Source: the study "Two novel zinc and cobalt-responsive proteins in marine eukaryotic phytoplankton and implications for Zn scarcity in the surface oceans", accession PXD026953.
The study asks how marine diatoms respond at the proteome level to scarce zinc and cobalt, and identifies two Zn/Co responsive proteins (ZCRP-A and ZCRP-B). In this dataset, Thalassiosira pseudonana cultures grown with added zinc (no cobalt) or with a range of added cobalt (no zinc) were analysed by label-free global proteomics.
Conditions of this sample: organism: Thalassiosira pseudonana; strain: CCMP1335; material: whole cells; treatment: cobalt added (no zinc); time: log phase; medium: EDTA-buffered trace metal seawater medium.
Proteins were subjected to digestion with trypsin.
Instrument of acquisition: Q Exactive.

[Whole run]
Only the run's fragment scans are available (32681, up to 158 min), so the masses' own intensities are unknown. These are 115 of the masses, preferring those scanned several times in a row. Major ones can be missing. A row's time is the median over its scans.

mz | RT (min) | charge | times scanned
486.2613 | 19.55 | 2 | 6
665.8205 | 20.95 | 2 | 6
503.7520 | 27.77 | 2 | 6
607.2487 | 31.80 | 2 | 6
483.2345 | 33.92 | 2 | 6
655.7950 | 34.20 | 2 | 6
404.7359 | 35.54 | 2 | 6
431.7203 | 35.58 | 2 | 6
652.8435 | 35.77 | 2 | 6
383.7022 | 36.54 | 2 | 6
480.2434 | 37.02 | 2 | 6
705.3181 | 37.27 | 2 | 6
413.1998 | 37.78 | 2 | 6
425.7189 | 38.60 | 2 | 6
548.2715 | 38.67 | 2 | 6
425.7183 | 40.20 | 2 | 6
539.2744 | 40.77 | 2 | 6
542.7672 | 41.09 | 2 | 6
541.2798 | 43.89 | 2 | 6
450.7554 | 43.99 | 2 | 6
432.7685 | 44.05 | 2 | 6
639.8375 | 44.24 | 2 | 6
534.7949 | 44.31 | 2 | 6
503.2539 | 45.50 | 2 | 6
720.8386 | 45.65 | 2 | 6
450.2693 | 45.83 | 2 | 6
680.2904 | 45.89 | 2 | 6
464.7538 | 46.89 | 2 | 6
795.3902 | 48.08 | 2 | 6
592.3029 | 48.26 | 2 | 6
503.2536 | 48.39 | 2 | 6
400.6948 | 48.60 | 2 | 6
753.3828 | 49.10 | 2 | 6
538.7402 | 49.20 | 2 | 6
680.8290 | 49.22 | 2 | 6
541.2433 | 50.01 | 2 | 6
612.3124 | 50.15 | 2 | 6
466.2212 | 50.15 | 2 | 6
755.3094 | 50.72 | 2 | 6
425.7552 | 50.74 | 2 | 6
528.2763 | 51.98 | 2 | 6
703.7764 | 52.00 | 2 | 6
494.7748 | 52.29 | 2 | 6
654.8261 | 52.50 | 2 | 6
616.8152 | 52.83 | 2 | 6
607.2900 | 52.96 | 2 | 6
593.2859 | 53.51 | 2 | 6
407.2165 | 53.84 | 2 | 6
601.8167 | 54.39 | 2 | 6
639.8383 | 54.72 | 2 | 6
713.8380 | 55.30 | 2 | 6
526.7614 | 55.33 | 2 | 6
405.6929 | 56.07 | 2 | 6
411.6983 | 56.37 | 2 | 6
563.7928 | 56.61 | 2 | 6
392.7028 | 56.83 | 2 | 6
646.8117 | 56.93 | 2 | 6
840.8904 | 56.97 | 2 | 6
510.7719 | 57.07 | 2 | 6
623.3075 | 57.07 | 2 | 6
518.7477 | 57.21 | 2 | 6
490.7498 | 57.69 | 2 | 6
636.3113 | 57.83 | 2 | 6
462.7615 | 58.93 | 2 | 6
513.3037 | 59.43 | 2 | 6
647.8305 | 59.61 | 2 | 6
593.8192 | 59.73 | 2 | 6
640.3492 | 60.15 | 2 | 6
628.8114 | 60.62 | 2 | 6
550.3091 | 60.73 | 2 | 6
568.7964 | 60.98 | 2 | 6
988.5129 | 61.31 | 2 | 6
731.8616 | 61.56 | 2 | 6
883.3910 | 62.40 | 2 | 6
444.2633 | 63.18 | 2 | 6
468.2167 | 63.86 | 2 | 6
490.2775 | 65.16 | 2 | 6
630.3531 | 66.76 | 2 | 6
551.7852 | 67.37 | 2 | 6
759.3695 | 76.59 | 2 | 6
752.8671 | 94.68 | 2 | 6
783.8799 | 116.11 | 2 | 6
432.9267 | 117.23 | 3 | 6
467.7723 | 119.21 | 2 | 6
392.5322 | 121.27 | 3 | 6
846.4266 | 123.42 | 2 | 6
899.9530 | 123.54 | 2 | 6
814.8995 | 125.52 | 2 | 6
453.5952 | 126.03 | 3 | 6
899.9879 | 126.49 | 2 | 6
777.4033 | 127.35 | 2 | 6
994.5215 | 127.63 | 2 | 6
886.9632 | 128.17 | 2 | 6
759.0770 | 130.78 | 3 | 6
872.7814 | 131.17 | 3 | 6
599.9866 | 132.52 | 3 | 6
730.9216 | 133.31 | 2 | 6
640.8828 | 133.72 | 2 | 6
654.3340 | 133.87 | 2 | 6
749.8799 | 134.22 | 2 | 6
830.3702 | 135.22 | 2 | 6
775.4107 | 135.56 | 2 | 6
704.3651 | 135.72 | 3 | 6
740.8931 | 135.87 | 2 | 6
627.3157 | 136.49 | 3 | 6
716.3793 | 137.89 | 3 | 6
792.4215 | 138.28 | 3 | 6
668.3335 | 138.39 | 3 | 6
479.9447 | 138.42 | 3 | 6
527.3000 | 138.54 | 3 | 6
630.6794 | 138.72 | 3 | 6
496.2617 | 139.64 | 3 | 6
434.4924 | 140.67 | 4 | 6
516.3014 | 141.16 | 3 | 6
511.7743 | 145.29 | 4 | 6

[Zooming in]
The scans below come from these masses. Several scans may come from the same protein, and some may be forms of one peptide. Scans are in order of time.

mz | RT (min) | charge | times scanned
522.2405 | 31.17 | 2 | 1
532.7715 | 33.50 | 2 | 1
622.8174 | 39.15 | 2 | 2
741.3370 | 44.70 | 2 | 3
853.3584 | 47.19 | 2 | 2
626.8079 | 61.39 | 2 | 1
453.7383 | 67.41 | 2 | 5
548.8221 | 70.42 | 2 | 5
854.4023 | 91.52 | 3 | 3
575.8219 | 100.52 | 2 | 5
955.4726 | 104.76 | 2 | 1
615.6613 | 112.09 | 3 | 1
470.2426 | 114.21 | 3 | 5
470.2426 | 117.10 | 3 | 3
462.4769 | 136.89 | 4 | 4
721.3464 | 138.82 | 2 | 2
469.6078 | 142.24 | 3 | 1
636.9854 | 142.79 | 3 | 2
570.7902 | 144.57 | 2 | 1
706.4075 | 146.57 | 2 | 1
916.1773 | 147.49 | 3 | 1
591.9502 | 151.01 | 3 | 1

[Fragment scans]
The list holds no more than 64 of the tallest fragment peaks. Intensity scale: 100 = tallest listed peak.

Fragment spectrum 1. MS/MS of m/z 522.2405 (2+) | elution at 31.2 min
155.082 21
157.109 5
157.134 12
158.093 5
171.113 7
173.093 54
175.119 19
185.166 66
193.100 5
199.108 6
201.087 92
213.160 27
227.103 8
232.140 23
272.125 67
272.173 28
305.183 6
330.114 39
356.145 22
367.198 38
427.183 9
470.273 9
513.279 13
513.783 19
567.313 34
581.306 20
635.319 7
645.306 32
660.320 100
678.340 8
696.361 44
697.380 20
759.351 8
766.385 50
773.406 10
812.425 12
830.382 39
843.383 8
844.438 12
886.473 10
Peptide candidates:
1. EAM[Oxidation]ESIGYK: secure
Interpreted peaks: b2 (201.087), a2 (173.093), y6 (696.361), b3-H2O (330.114), y3 (367.198), y5 (567.313), y7 (843.383), y6-H2O (678.340)

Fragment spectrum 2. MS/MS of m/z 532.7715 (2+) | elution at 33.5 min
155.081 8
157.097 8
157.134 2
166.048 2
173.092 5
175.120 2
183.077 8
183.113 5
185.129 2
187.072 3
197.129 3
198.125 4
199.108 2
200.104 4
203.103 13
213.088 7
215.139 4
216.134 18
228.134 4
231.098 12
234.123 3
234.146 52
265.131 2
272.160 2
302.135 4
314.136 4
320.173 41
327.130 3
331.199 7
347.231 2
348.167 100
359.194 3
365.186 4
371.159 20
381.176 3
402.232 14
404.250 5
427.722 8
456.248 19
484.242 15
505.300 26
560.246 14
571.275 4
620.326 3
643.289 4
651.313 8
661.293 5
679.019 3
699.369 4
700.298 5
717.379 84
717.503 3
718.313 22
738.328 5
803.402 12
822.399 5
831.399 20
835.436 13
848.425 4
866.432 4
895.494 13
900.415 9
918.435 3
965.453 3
Peptide candidates:
1. [Gln->pyro-Glu]-QVHPDTGISK: secure
Interpreted peaks: b3 (348.167), y7 (717.379), y2 (234.146), a3 (320.173), y5 (505.300), b7 (718.313), internal PDTG (371.159), b8 (831.399), y2-H2O (216.134), internal PDTGI (484.242), b5 (560.246), a8 (803.402), b9-H2O (900.415), y8++ (427.722), internal PD (213.088), b7-H2O (700.298), y4 (404.250), b6 (661.293), a2 (183.113), b6-H2O (643.289), internal PDTGIS (571.275), y7-H2O (699.369), internal PDT (314.136), y6 (620.326), b9 (918.435), y7++ (359.194), y3 (347.231), internal TGI (272.160)

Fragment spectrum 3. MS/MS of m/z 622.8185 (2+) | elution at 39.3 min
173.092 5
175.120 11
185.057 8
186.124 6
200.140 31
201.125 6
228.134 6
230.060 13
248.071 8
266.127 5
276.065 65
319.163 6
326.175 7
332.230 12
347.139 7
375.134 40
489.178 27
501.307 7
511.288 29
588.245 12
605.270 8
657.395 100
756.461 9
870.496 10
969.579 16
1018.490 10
Peptide candidates:
1. C[Carbamidomethyl]DVNVPLDGKK: secure
Interpreted peaks: y6 (657.395), b2 (276.065), b3 (375.134), internal PLDGK (511.288), b4 (489.178), y9 (969.579), b5 (588.245), y3 (332.230), y8 (870.496), y7 (756.461), a2 (248.071), a3 (347.139), internal GK (186.124)

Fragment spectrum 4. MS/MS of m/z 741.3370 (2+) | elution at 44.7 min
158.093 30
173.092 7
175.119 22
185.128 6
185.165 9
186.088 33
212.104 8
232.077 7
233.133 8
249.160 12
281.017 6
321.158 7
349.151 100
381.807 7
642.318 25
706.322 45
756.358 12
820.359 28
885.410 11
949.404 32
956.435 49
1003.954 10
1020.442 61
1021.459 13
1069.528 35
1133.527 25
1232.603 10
Peptide candidates:
1. NAYLAENPEM[Oxidation]ASR: secure
Interpreted peaks: b3 (349.151), y9 (1020.442), y6 (706.322), y10-CH4SO (1069.528), b2 (186.088), y8 (949.404), a2 (158.093), y7 (820.359), y10 (1133.527), y6-CH4SO (642.318), y1 (175.119), y8-CH4SO (885.410), internal NP (212.104), a3 (321.158), internal LA (185.128)

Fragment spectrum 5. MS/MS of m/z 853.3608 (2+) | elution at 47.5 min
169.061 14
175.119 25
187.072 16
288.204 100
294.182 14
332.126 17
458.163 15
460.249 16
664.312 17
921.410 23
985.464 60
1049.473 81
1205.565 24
Peptide candidates:
1. EGYSGYGAEQGM[Oxidation]GDLR: probable
Interpreted peaks: y2 (288.204), y10 (1049.473), y1 (175.119), y12-CH4SO (1205.565), y8 (921.410), b3-H2O (332.126), y6 (664.312), b2 (187.072), y4 (460.249), b2-H2O (169.061)

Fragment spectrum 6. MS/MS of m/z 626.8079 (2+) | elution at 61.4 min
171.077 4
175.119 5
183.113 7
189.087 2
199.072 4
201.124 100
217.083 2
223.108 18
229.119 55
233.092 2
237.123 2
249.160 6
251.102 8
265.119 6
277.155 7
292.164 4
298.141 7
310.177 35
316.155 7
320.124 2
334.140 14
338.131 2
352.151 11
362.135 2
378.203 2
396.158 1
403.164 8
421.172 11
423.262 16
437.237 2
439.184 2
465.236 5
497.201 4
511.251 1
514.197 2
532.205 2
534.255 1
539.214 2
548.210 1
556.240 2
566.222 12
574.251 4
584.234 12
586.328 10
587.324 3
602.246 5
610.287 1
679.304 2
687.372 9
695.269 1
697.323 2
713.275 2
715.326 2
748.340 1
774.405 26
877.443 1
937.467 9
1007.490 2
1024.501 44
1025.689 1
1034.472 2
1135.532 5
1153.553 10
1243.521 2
Peptide candidates:
1. VESYSTYIYK: secure
Interpreted peaks: a2 (201.124), b2 (229.119), y8 (1024.501), y2 (310.177), y6 (774.405), internal SY-CO (223.108), y3 (423.262), internal YST-H2O (334.140), internal YST (352.151), y9 (1153.553), y4 (586.328), y5 (687.372), y7 (937.467), internal SY (251.102), internal YI (277.155), b3-H2O (298.141), internal TY (265.119), internal YI-CO (249.160), internal STYI (465.236), y9-H2O (1135.532), internal ST-H2O (171.077), internal ES-H2O (199.072), y2-H2O (292.164), internal ES (217.083), internal SY-H2O (233.092), internal SYST (439.184), internal TY-CO (237.123), internal ST (189.087), internal TYI (378.203)

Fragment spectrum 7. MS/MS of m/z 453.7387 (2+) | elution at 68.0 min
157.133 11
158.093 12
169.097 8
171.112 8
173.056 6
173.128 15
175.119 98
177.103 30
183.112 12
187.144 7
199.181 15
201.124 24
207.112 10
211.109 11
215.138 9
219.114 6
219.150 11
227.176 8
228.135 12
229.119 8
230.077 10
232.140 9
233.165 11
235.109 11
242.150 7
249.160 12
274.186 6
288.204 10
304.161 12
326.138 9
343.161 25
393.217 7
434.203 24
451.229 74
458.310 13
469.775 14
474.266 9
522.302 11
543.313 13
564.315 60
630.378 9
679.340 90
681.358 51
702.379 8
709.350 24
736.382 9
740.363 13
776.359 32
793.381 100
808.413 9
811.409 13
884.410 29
Peptide candidates:
1. INDIFER: secure
Interpreted peaks: y6 (793.381), y1 (175.119), y5 (679.340), y3 (451.229), y4 (564.315), y6-NH3 (776.359), b3 (343.161), y3-NH3 (434.203), internal DI-CO (201.124), b2 (228.135), y1-NH3 (158.093), y2 (304.161), b2-NH3 (211.109), internal ND (230.077), b3-NH3 (326.138), internal DI (229.119)

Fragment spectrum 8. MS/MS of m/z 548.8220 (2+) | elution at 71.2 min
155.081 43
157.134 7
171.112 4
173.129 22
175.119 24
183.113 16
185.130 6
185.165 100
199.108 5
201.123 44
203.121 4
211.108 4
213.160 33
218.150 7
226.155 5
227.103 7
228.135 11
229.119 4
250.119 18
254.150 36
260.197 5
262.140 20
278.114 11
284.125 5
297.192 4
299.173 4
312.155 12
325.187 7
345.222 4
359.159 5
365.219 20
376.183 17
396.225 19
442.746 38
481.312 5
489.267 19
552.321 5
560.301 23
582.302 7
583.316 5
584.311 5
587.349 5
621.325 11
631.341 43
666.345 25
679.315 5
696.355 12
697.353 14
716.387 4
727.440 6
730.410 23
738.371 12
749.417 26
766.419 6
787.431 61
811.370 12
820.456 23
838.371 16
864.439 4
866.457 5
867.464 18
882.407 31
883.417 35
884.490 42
Peptide candidates:
1. VLPGVAALNDK: secure
Interpreted peaks: a2 (185.165), y8 (787.431), y6 (631.341), internal PG (155.081), y9 (884.490), y9++ (442.746), internal PGV (254.150), b2 (213.160), y7 (730.410), y5 (560.301), y2 (262.140), y4 (489.267), internal PGVAA (396.225), y9-NH3 (867.464), y3 (376.183), internal LN (228.135), internal AL-CO (157.134), internal PGVA (325.187), internal AL (185.130), y3-NH3 (359.159), internal ALN (299.173), internal VA (171.112)

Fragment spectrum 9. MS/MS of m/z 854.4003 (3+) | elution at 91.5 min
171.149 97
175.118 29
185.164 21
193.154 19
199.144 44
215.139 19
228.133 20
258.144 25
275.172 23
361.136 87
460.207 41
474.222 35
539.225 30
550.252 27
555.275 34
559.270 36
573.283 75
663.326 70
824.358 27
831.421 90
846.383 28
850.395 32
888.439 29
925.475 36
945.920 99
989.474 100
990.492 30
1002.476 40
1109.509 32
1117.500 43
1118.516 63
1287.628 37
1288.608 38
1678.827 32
Peptide candidates:
1. VVSSDAIPDGWM[Oxidation]GLDNGPASTAEQK: probable
Interpreted peaks: a2 (171.149), y8 (831.421), internal SSDA (361.136), y6 (663.326), b2 (199.144), y11 (1117.500), y10 (1002.476), y13 (1287.628), b6 (559.270), b11-H2O (1109.509), y9 (888.439), y11-H2O++ (550.252), y2-NH3 (258.144), y2 (275.172)

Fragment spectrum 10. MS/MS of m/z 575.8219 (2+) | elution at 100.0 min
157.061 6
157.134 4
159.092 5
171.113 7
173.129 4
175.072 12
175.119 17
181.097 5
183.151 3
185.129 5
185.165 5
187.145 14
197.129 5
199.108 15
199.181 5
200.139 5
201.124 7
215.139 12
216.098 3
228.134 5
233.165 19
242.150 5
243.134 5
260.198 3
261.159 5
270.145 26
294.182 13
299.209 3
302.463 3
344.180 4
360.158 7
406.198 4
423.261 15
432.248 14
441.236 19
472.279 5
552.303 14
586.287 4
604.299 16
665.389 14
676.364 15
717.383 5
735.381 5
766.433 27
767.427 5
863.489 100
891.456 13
Peptide candidates:
1. SSIPTIEYLK: secure
Interpreted peaks: y7 (863.489), y6 (766.433), b3-H2O (270.145), internal PTIE (441.236), internal PTIEY (604.299), internal PT (199.108), y3 (423.261), y4 (552.303), internal TI-CO (187.145), y7++ (432.248), y5 (665.389), b8 (891.456), internal TI (215.139), b2 (175.072), internal PT-CO (171.113), internal SI (201.124), b2-H2O (157.061), internal PTIEYL (717.383), internal IE (243.134), internal PT-H2O (181.097), internal TI-H2O (197.129), internal TIE (344.180), internal IEY (406.198), internal SI-CO (173.129), y2 (260.198)

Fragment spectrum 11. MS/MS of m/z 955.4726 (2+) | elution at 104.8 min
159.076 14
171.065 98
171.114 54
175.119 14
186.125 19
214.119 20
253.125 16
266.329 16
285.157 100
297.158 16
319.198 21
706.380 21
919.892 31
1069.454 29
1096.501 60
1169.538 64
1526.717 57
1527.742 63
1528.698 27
Peptide candidates:
1. GLNVGTSLVEDDYVETAK: probable
Interpreted peaks: b3 (285.157), y14 (1526.717), b2 (171.114), y9 (1069.454), y3 (319.198)

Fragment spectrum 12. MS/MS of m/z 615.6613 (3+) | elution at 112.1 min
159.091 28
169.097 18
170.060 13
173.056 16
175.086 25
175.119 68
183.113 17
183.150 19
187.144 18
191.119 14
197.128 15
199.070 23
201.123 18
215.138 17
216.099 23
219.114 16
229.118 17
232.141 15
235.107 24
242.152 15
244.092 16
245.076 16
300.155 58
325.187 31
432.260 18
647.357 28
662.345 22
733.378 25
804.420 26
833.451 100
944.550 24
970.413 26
Peptide candidates:
1. GAITIIGGGDSVAATELSGR: probable
Interpreted peaks: y1 (175.119), b4-H2O (325.187), y8 (804.420), y7 (733.378), y6 (662.345), y4 (432.260), b3 (242.152), y2 (232.141)

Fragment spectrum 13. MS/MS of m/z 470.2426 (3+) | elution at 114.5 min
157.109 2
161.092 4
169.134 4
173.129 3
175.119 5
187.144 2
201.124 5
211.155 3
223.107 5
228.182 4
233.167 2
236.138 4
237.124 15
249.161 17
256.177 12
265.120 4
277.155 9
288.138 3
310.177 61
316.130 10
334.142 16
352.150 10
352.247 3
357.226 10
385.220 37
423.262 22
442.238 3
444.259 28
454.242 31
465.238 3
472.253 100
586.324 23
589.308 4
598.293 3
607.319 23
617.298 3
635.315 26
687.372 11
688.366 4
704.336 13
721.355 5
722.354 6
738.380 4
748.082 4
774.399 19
Relative to scan 6, the neutral mass is about 156.10 Da heavier. Recurring here: scan 6's y2, y3, y4, y5 and y6. Moved by the same mass: scan 6's b2 to 385.220 (b3 here).
Peptide candidates:
1. RVESYSTYIYK: secure
Interpreted peaks: b4 (472.253), y2 (310.177), b3 (385.220), b4-H2O (454.242), a4 (444.259), b5 (635.315), y4 (586.324), a5 (607.319), y3 (423.262), y6 (774.399), internal YI-CO (249.161), internal YST-H2O (334.142), internal TY-CO (237.124), b6-H2O (704.336), b2 (256.177), y5 (687.372), internal YST (352.150), a3 (357.226), internal YI (277.155), b6 (722.354), a2 (228.182), internal TY (265.120), internal STYI (465.238)

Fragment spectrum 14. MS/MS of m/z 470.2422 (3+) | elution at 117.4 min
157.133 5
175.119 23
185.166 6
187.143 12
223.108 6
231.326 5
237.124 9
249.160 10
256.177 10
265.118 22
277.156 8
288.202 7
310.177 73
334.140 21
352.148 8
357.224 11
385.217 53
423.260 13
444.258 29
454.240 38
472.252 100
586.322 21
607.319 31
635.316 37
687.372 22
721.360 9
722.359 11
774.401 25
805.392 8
The same precursor as scan 13, but 3 min later. Shared peaks include that scan's b3, b4, b5, y2, y3, y4, y5 and y6.
Peptide candidates:
1. RVESYSTYIYK: secure
Interpreted peaks: b4 (472.252), y2 (310.177), b3 (385.217), b4-H2O (454.240), b5 (635.316), a5 (607.319), a4 (444.258), y6 (774.401), internal TY (265.118), y5 (687.372), internal YST-H2O (334.140), y4 (586.322), y3 (423.260), a3 (357.224), internal YI-CO (249.160), b2 (256.177), internal TY-CO (237.124), internal YI (277.156), b7-H2O (805.392), internal YST (352.148)

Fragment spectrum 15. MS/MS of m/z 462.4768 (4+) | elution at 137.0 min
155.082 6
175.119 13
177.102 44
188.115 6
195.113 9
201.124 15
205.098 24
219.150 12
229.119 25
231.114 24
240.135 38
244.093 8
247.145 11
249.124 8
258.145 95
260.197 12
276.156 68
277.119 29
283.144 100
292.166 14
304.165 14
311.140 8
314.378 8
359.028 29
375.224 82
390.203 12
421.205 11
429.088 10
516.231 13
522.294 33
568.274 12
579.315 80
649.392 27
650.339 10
Peptide candidates:
1. FYKEEEKNEAGFVEK: secure
Interpreted peaks: a2 (283.144), y2-H2O (258.145), y3 (375.224), y5 (579.315), y2 (276.156), internal GF-CO (177.102), y4 (522.294), internal VE (229.119), internal GF (205.098), internal VE-CO (201.124), internal YK (292.166), internal GFV (304.165), internal KEEE (516.231), internal FV-CO (219.150), b4 (568.274), y7++ (390.203), internal FV (247.145), b2 (311.140), internal NE (244.093), y3++ (188.115)

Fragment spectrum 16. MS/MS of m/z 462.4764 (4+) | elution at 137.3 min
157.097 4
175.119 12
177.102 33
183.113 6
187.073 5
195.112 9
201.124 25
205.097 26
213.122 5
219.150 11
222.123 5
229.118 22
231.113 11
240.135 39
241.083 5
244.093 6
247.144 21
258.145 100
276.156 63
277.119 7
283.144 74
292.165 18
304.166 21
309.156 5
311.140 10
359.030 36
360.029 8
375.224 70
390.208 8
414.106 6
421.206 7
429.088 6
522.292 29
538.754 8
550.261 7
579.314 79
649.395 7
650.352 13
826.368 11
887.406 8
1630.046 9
The same precursor as scan 15 and at about the same time. Recurring here: that scan's b2, y2, y3, y4 and y5.
Peptide candidates:
1. FYKEEEKNEAGFVEK: secure
Interpreted peaks: y2-H2O (258.145), y5 (579.314), a2 (283.144), y3 (375.224), y2 (276.156), internal GF-CO (177.102), y4 (522.292), internal GF (205.097), internal VE-CO (201.124), internal VE (229.118), internal GFV (304.166), internal FV (247.144), internal YK (292.165), y6 (650.352), internal FV-CO (219.150), b6 (826.368), b2 (311.140), b4-H2O (550.261), internal YKE (421.206), internal NE (244.093)

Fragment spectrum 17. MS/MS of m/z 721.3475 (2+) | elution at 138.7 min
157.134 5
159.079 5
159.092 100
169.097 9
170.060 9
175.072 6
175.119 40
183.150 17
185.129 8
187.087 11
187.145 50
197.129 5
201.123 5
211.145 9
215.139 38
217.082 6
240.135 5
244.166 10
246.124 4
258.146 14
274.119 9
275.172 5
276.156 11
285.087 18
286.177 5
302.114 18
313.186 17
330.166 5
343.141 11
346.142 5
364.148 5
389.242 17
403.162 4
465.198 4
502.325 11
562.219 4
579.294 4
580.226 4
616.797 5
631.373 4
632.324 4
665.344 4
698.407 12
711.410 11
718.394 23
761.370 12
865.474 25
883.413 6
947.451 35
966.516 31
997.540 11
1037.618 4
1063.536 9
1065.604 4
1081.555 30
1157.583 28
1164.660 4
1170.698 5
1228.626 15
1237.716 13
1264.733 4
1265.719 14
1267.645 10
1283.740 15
Peptide candidates:
1. SSWDTFSEILEK: secure
Interpreted peaks: W immonium (159.092), y8 (966.516), y9 (1081.555), y7 (865.474), y6 (718.394), y3 (389.242), y2-H2O (258.146), b3-H2O (343.141), y4 (502.325), y2 (276.156), y10 (1267.645), y9-H2O (1063.536), b2 (175.072), internal SEI (330.166), y5 (631.373), internal TFSE (465.198), internal WDT (403.162)
Probable second peptide in the scan: TLAPIWEELDQK [z=2] - b2 (215.139), y2 (275.172), b3 (286.177), y5 (632.324), y6 (761.370), y7 (947.451), y9 (1157.583), y10 (1228.626)

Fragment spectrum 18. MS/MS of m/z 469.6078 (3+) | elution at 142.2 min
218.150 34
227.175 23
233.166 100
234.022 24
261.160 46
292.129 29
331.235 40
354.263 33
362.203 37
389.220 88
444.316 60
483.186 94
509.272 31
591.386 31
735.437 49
Peptide candidates:
1. FLQPSVSGFLLAK: secure
Interpreted peaks: a2 (233.166), b3 (389.220), y4 (444.316), y7 (735.437), b2 (261.160), y3 (331.235), y2 (218.150), y5 (591.386), internal SGF (292.129), internal LL (227.175)

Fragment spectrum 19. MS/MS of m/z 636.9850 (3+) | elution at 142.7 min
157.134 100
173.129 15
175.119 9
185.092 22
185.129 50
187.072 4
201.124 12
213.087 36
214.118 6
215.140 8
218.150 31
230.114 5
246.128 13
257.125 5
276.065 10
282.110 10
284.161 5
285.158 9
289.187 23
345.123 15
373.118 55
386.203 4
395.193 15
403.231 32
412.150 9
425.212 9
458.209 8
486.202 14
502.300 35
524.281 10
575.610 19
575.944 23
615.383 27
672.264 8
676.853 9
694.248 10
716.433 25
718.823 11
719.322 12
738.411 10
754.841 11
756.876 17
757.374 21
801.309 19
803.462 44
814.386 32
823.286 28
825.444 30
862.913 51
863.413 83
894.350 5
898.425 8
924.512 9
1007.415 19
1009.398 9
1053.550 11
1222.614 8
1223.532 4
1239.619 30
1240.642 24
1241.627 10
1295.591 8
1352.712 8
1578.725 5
Peptide candidates:
1. LAPDC[Carbamidomethyl]IGEEVSTLVNAAK plus a sodium ion in place of a proton (+21.982 Da), site not determined: probable
Interpreted peaks: a2 (157.134), y16++ 13C (863.413), internal PDC[Carbamidomethyl] (373.118), y16++ (862.913), b2 (185.129), y8 (803.462), internal PD (213.087), y5 (502.300), y15++ (814.386), y4 (403.231), y2 (218.150), y12 (1239.619), y6 (615.383), y7 (716.433), y3 (289.187), y16+++ 13C (575.944), internal PD-CO (185.092), y14++ 13C (757.374), b9 (1007.415), y16+++ (575.610), y14++ (756.876), internal PDC[Carbamidomethyl]I (486.202), y2-NH3 (201.124), y10 (1053.550), internal DC[Carbamidomethyl] (276.065), y13++ (676.853), internal VNA (285.158), y17++ (898.425), y13 (1352.712), internal PDC[Carbamidomethyl]IGE (672.264), internal TL (215.140), internal VN (214.118), internal NAA (257.125), internal GE (187.072), y4-NH3 (386.203)

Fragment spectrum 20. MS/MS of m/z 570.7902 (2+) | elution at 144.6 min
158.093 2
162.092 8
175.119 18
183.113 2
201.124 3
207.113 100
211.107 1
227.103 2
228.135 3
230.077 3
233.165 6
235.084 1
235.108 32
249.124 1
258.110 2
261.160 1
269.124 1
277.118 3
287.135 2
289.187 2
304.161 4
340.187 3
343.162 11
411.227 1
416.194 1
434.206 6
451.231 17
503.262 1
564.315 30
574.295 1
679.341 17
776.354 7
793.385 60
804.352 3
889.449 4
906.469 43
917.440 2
Relative to scan 7, the neutral mass is about 234.10 Da heavier. Recurring here: that scan's y1, y2, y3, y4, y5 and y6.
Peptide candidates:
1. SFINDIFER: secure
Interpreted peaks: a2 (207.113), y6 (793.385), y7 (906.469), b2 (235.108), y4 (564.315), y1 (175.119), y5 (679.341), y3 (451.231), internal IND (343.162), y6-NH3 (776.354), internal FI-CO (233.165), y3-NH3 (434.206), y2 (304.161), y7-NH3 (889.449), internal ND (230.077), internal IN (228.135), internal FE (277.118), y2-NH3 (287.135), y1-NH3 (158.093), internal FE-CO (249.124), internal FI (261.160)

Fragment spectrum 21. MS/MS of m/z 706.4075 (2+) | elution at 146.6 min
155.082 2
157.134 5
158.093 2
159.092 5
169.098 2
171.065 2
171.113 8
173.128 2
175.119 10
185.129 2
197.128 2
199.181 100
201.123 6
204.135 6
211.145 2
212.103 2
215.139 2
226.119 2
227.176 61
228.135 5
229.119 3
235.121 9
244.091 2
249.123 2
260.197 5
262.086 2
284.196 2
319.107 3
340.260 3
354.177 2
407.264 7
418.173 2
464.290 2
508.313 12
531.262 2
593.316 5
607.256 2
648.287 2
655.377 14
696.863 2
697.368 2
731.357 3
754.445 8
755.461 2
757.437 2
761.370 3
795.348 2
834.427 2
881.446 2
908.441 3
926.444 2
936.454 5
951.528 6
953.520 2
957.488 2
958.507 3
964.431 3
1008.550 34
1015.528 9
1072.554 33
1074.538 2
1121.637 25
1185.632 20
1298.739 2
Peptide candidates:
1. IIIGGGM[Oxidation]VFTFLK: secure
Interpreted peaks: a2 (199.181), b2 (227.176), y10-CH4SO (1008.550), y10 (1072.554), y11-CH4SO (1121.637), y11 (1185.632), y5 (655.377), y4 (508.313), y9 (1015.528), internal IG (171.113), y6 (754.445), y3 (407.264), y9-CH4SO (951.528), internal IGG (228.135), y11++ (593.316), y2 (260.197), b3 (340.260), y8 (958.507), internal GGGM[Oxidation] (319.107), b8 (757.437), internal IIG (284.196), internal GGM[Oxidation] (262.086), internal FT (249.123)

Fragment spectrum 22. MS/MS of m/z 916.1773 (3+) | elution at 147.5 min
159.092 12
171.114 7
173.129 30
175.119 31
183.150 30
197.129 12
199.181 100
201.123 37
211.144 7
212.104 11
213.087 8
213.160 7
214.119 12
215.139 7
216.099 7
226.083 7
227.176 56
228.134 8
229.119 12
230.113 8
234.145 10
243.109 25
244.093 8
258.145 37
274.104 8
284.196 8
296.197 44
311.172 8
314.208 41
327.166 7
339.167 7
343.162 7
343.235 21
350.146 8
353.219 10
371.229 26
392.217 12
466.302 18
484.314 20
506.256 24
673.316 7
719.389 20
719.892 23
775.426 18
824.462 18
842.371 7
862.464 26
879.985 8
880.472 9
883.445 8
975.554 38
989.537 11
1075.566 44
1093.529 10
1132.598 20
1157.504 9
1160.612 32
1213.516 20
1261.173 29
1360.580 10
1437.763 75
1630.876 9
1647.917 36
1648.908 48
Peptide candidates:
1. IISLGIGDTTQPIPDHILSGLVNSASK: probable
Interpreted peaks: a2 (199.181), y14 (1437.763), b2 (227.176), y16 13C (1648.908), b3-H2O (296.197), y21++ (1075.566), b3 (314.208), y10 (975.554), internal SLG (258.145), internal IS (201.123), y16 (1647.917), y23++ (1160.612), internal IS-CO (173.129), internal PI-CO (183.150), internal ISLG (371.229), y9 (862.464), y5 (506.256), y14++ 13C (719.892), y14++ (719.389), b5 (484.314), b5-H2O (466.302), y16++ (824.462), y8 (775.426), internal VN (214.119), y4 (392.217), internal TQ-H2O (212.104), y19++ (989.537), y2 (234.145), y16-NH3 (1630.876), internal LGI (284.196), internal GDT (274.104), y17-NH3++ (879.985), internal TQ (230.113), internal PDH (350.146), internal GIG (228.134), internal PD (213.087), internal TQP (327.166), internal LG (171.114), internal GIGD (343.162), internal LV (213.160), internal PI (211.144)

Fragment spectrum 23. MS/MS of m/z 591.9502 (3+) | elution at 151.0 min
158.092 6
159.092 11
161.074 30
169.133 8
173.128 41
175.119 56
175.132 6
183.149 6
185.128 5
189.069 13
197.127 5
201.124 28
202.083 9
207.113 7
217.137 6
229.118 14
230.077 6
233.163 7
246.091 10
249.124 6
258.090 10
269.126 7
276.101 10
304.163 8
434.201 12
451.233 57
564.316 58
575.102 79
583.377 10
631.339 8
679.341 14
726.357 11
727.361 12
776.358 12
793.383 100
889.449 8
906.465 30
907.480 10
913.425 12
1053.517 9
Against scan 20, the neutral mass is about 633.26 Da heavier. Shared peaks include that scan's y1, y2, y3, y4, y5, y6 and y7.
Peptide candidates:
1. GMSIMNSFINDIFER: secure
Interpreted peaks: y6 (793.383), y4 (564.316), y3 (451.233), y1 (175.119), internal SI-CO (173.128), a2 (161.074), y7 (906.465), internal SI (201.124), y5 (679.341), internal DI (229.118), b2 (189.069), y6-NH3 (776.358), y3-NH3 (434.201), internal MN (246.091), b3-H2O (258.090), b3 (276.101), internal NS (202.083), y7-NH3 (889.449), y2 (304.163), y1-NH3 (158.092), internal ND (230.077)

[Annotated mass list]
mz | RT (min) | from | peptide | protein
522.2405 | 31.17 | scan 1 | EAM[Oxidation]ESIGYK | Aspartate aminotransferase (B8BT02)
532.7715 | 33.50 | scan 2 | [Gln->pyro-Glu]-QVHPDTGISK | Histone H2B (B8BX20)
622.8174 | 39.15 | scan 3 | C[Carbamidomethyl]DVNVPLDGKK | Phosphoglycerate kinase (B5YN92)
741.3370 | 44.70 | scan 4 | NAYLAENPEM[Oxidation]ASR | Aspartate aminotransferase (B8BT02)
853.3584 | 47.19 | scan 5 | EGYSGYGAEQGM[Oxidation]GDLR | Aspartate aminotransferase (B8BT02)
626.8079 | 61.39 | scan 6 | VESYSTYIYK | Histone H2B (B8BX20)
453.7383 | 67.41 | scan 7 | INDIFER | Histone H2B (B8BX20)
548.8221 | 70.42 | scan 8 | VLPGVAALNDK | Phosphoglycerate kinase (B5YN92)
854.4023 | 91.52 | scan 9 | VVSSDAIPDGWM[Oxidation]GLDNGPASTAEQK | Phosphoglycerate kinase (B5YN92)
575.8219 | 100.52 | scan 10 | SSIPTIEYLK | Phosphoglycerate kinase (B5YN92)
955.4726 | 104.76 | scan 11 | GLNVGTSLVEDDYVETAK | Phosphoglycerate kinase (B5YN92)
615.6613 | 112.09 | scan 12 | GAITIIGGGDSVAATELSGR | Phosphoglycerate kinase (B5YN92)
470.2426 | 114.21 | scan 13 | RVESYSTYIYK | Histone H2B (B8BX20)
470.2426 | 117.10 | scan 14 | RVESYSTYIYK | Histone H2B (B8BX20)
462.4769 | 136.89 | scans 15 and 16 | FYKEEEKNEAGFVEK | Phosphoglycerate kinase (B5YN92)
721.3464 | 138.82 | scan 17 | SSWDTFSEILEK | Aspartate aminotransferase (B8BT02)
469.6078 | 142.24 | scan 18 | FLQPSVSGFLLAK | Phosphoglycerate kinase (B5YN92)
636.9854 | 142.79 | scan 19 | LAPDC[Carbamidomethyl]IGEEVSTLVNAAK with a sodium ion in place of a proton (+21.982 Da); the site is not settled | Phosphoglycerate kinase (B5YN92)
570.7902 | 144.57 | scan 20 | SFINDIFER | Histone H2B (B8BX20)
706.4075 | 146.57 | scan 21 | IIIGGGM[Oxidation]VFTFLK | Phosphoglycerate kinase (B5YN92)
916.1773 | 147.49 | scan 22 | IISLGIGDTTQPIPDHILSGLVNSASK | Aspartate aminotransferase (B8BT02)
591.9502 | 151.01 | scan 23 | GMSIMNSFINDIFER | Histone H2B (B8BX20)

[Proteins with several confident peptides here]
- Scans 1, 4, 5, 17 and 22: 5 peptides of Aspartate aminotransferase (THAPSDRAFT_31394, B8BT02, Thalassiosira pseudonana). These scans cover residues 27-66, 71-86, 329-337 and 356-367 of its 409 residues.
- Scans 2, 6, 7, 13, 14, 20 and 23: 6 peptides of Histone H2B (THAPSDRAFT_27352, B8BX20, Thalassiosira pseudonana). These scans cover residues 29-39, 43-52 and 54-68 of its 120 residues.
- Scans 3, 8, 9, 10, 11, 12, 15, 16, 18, 19 and 21: 10 peptides of Phosphoglycerate kinase (THAPS_270304, B5YN92, Thalassiosira pseudonana). These scans cover residues 63-73, 82-91, 133-150, 162-176, 205-217, 259-271, 274-291, 324-348, 390-409 and 431-441 of its 441 residues.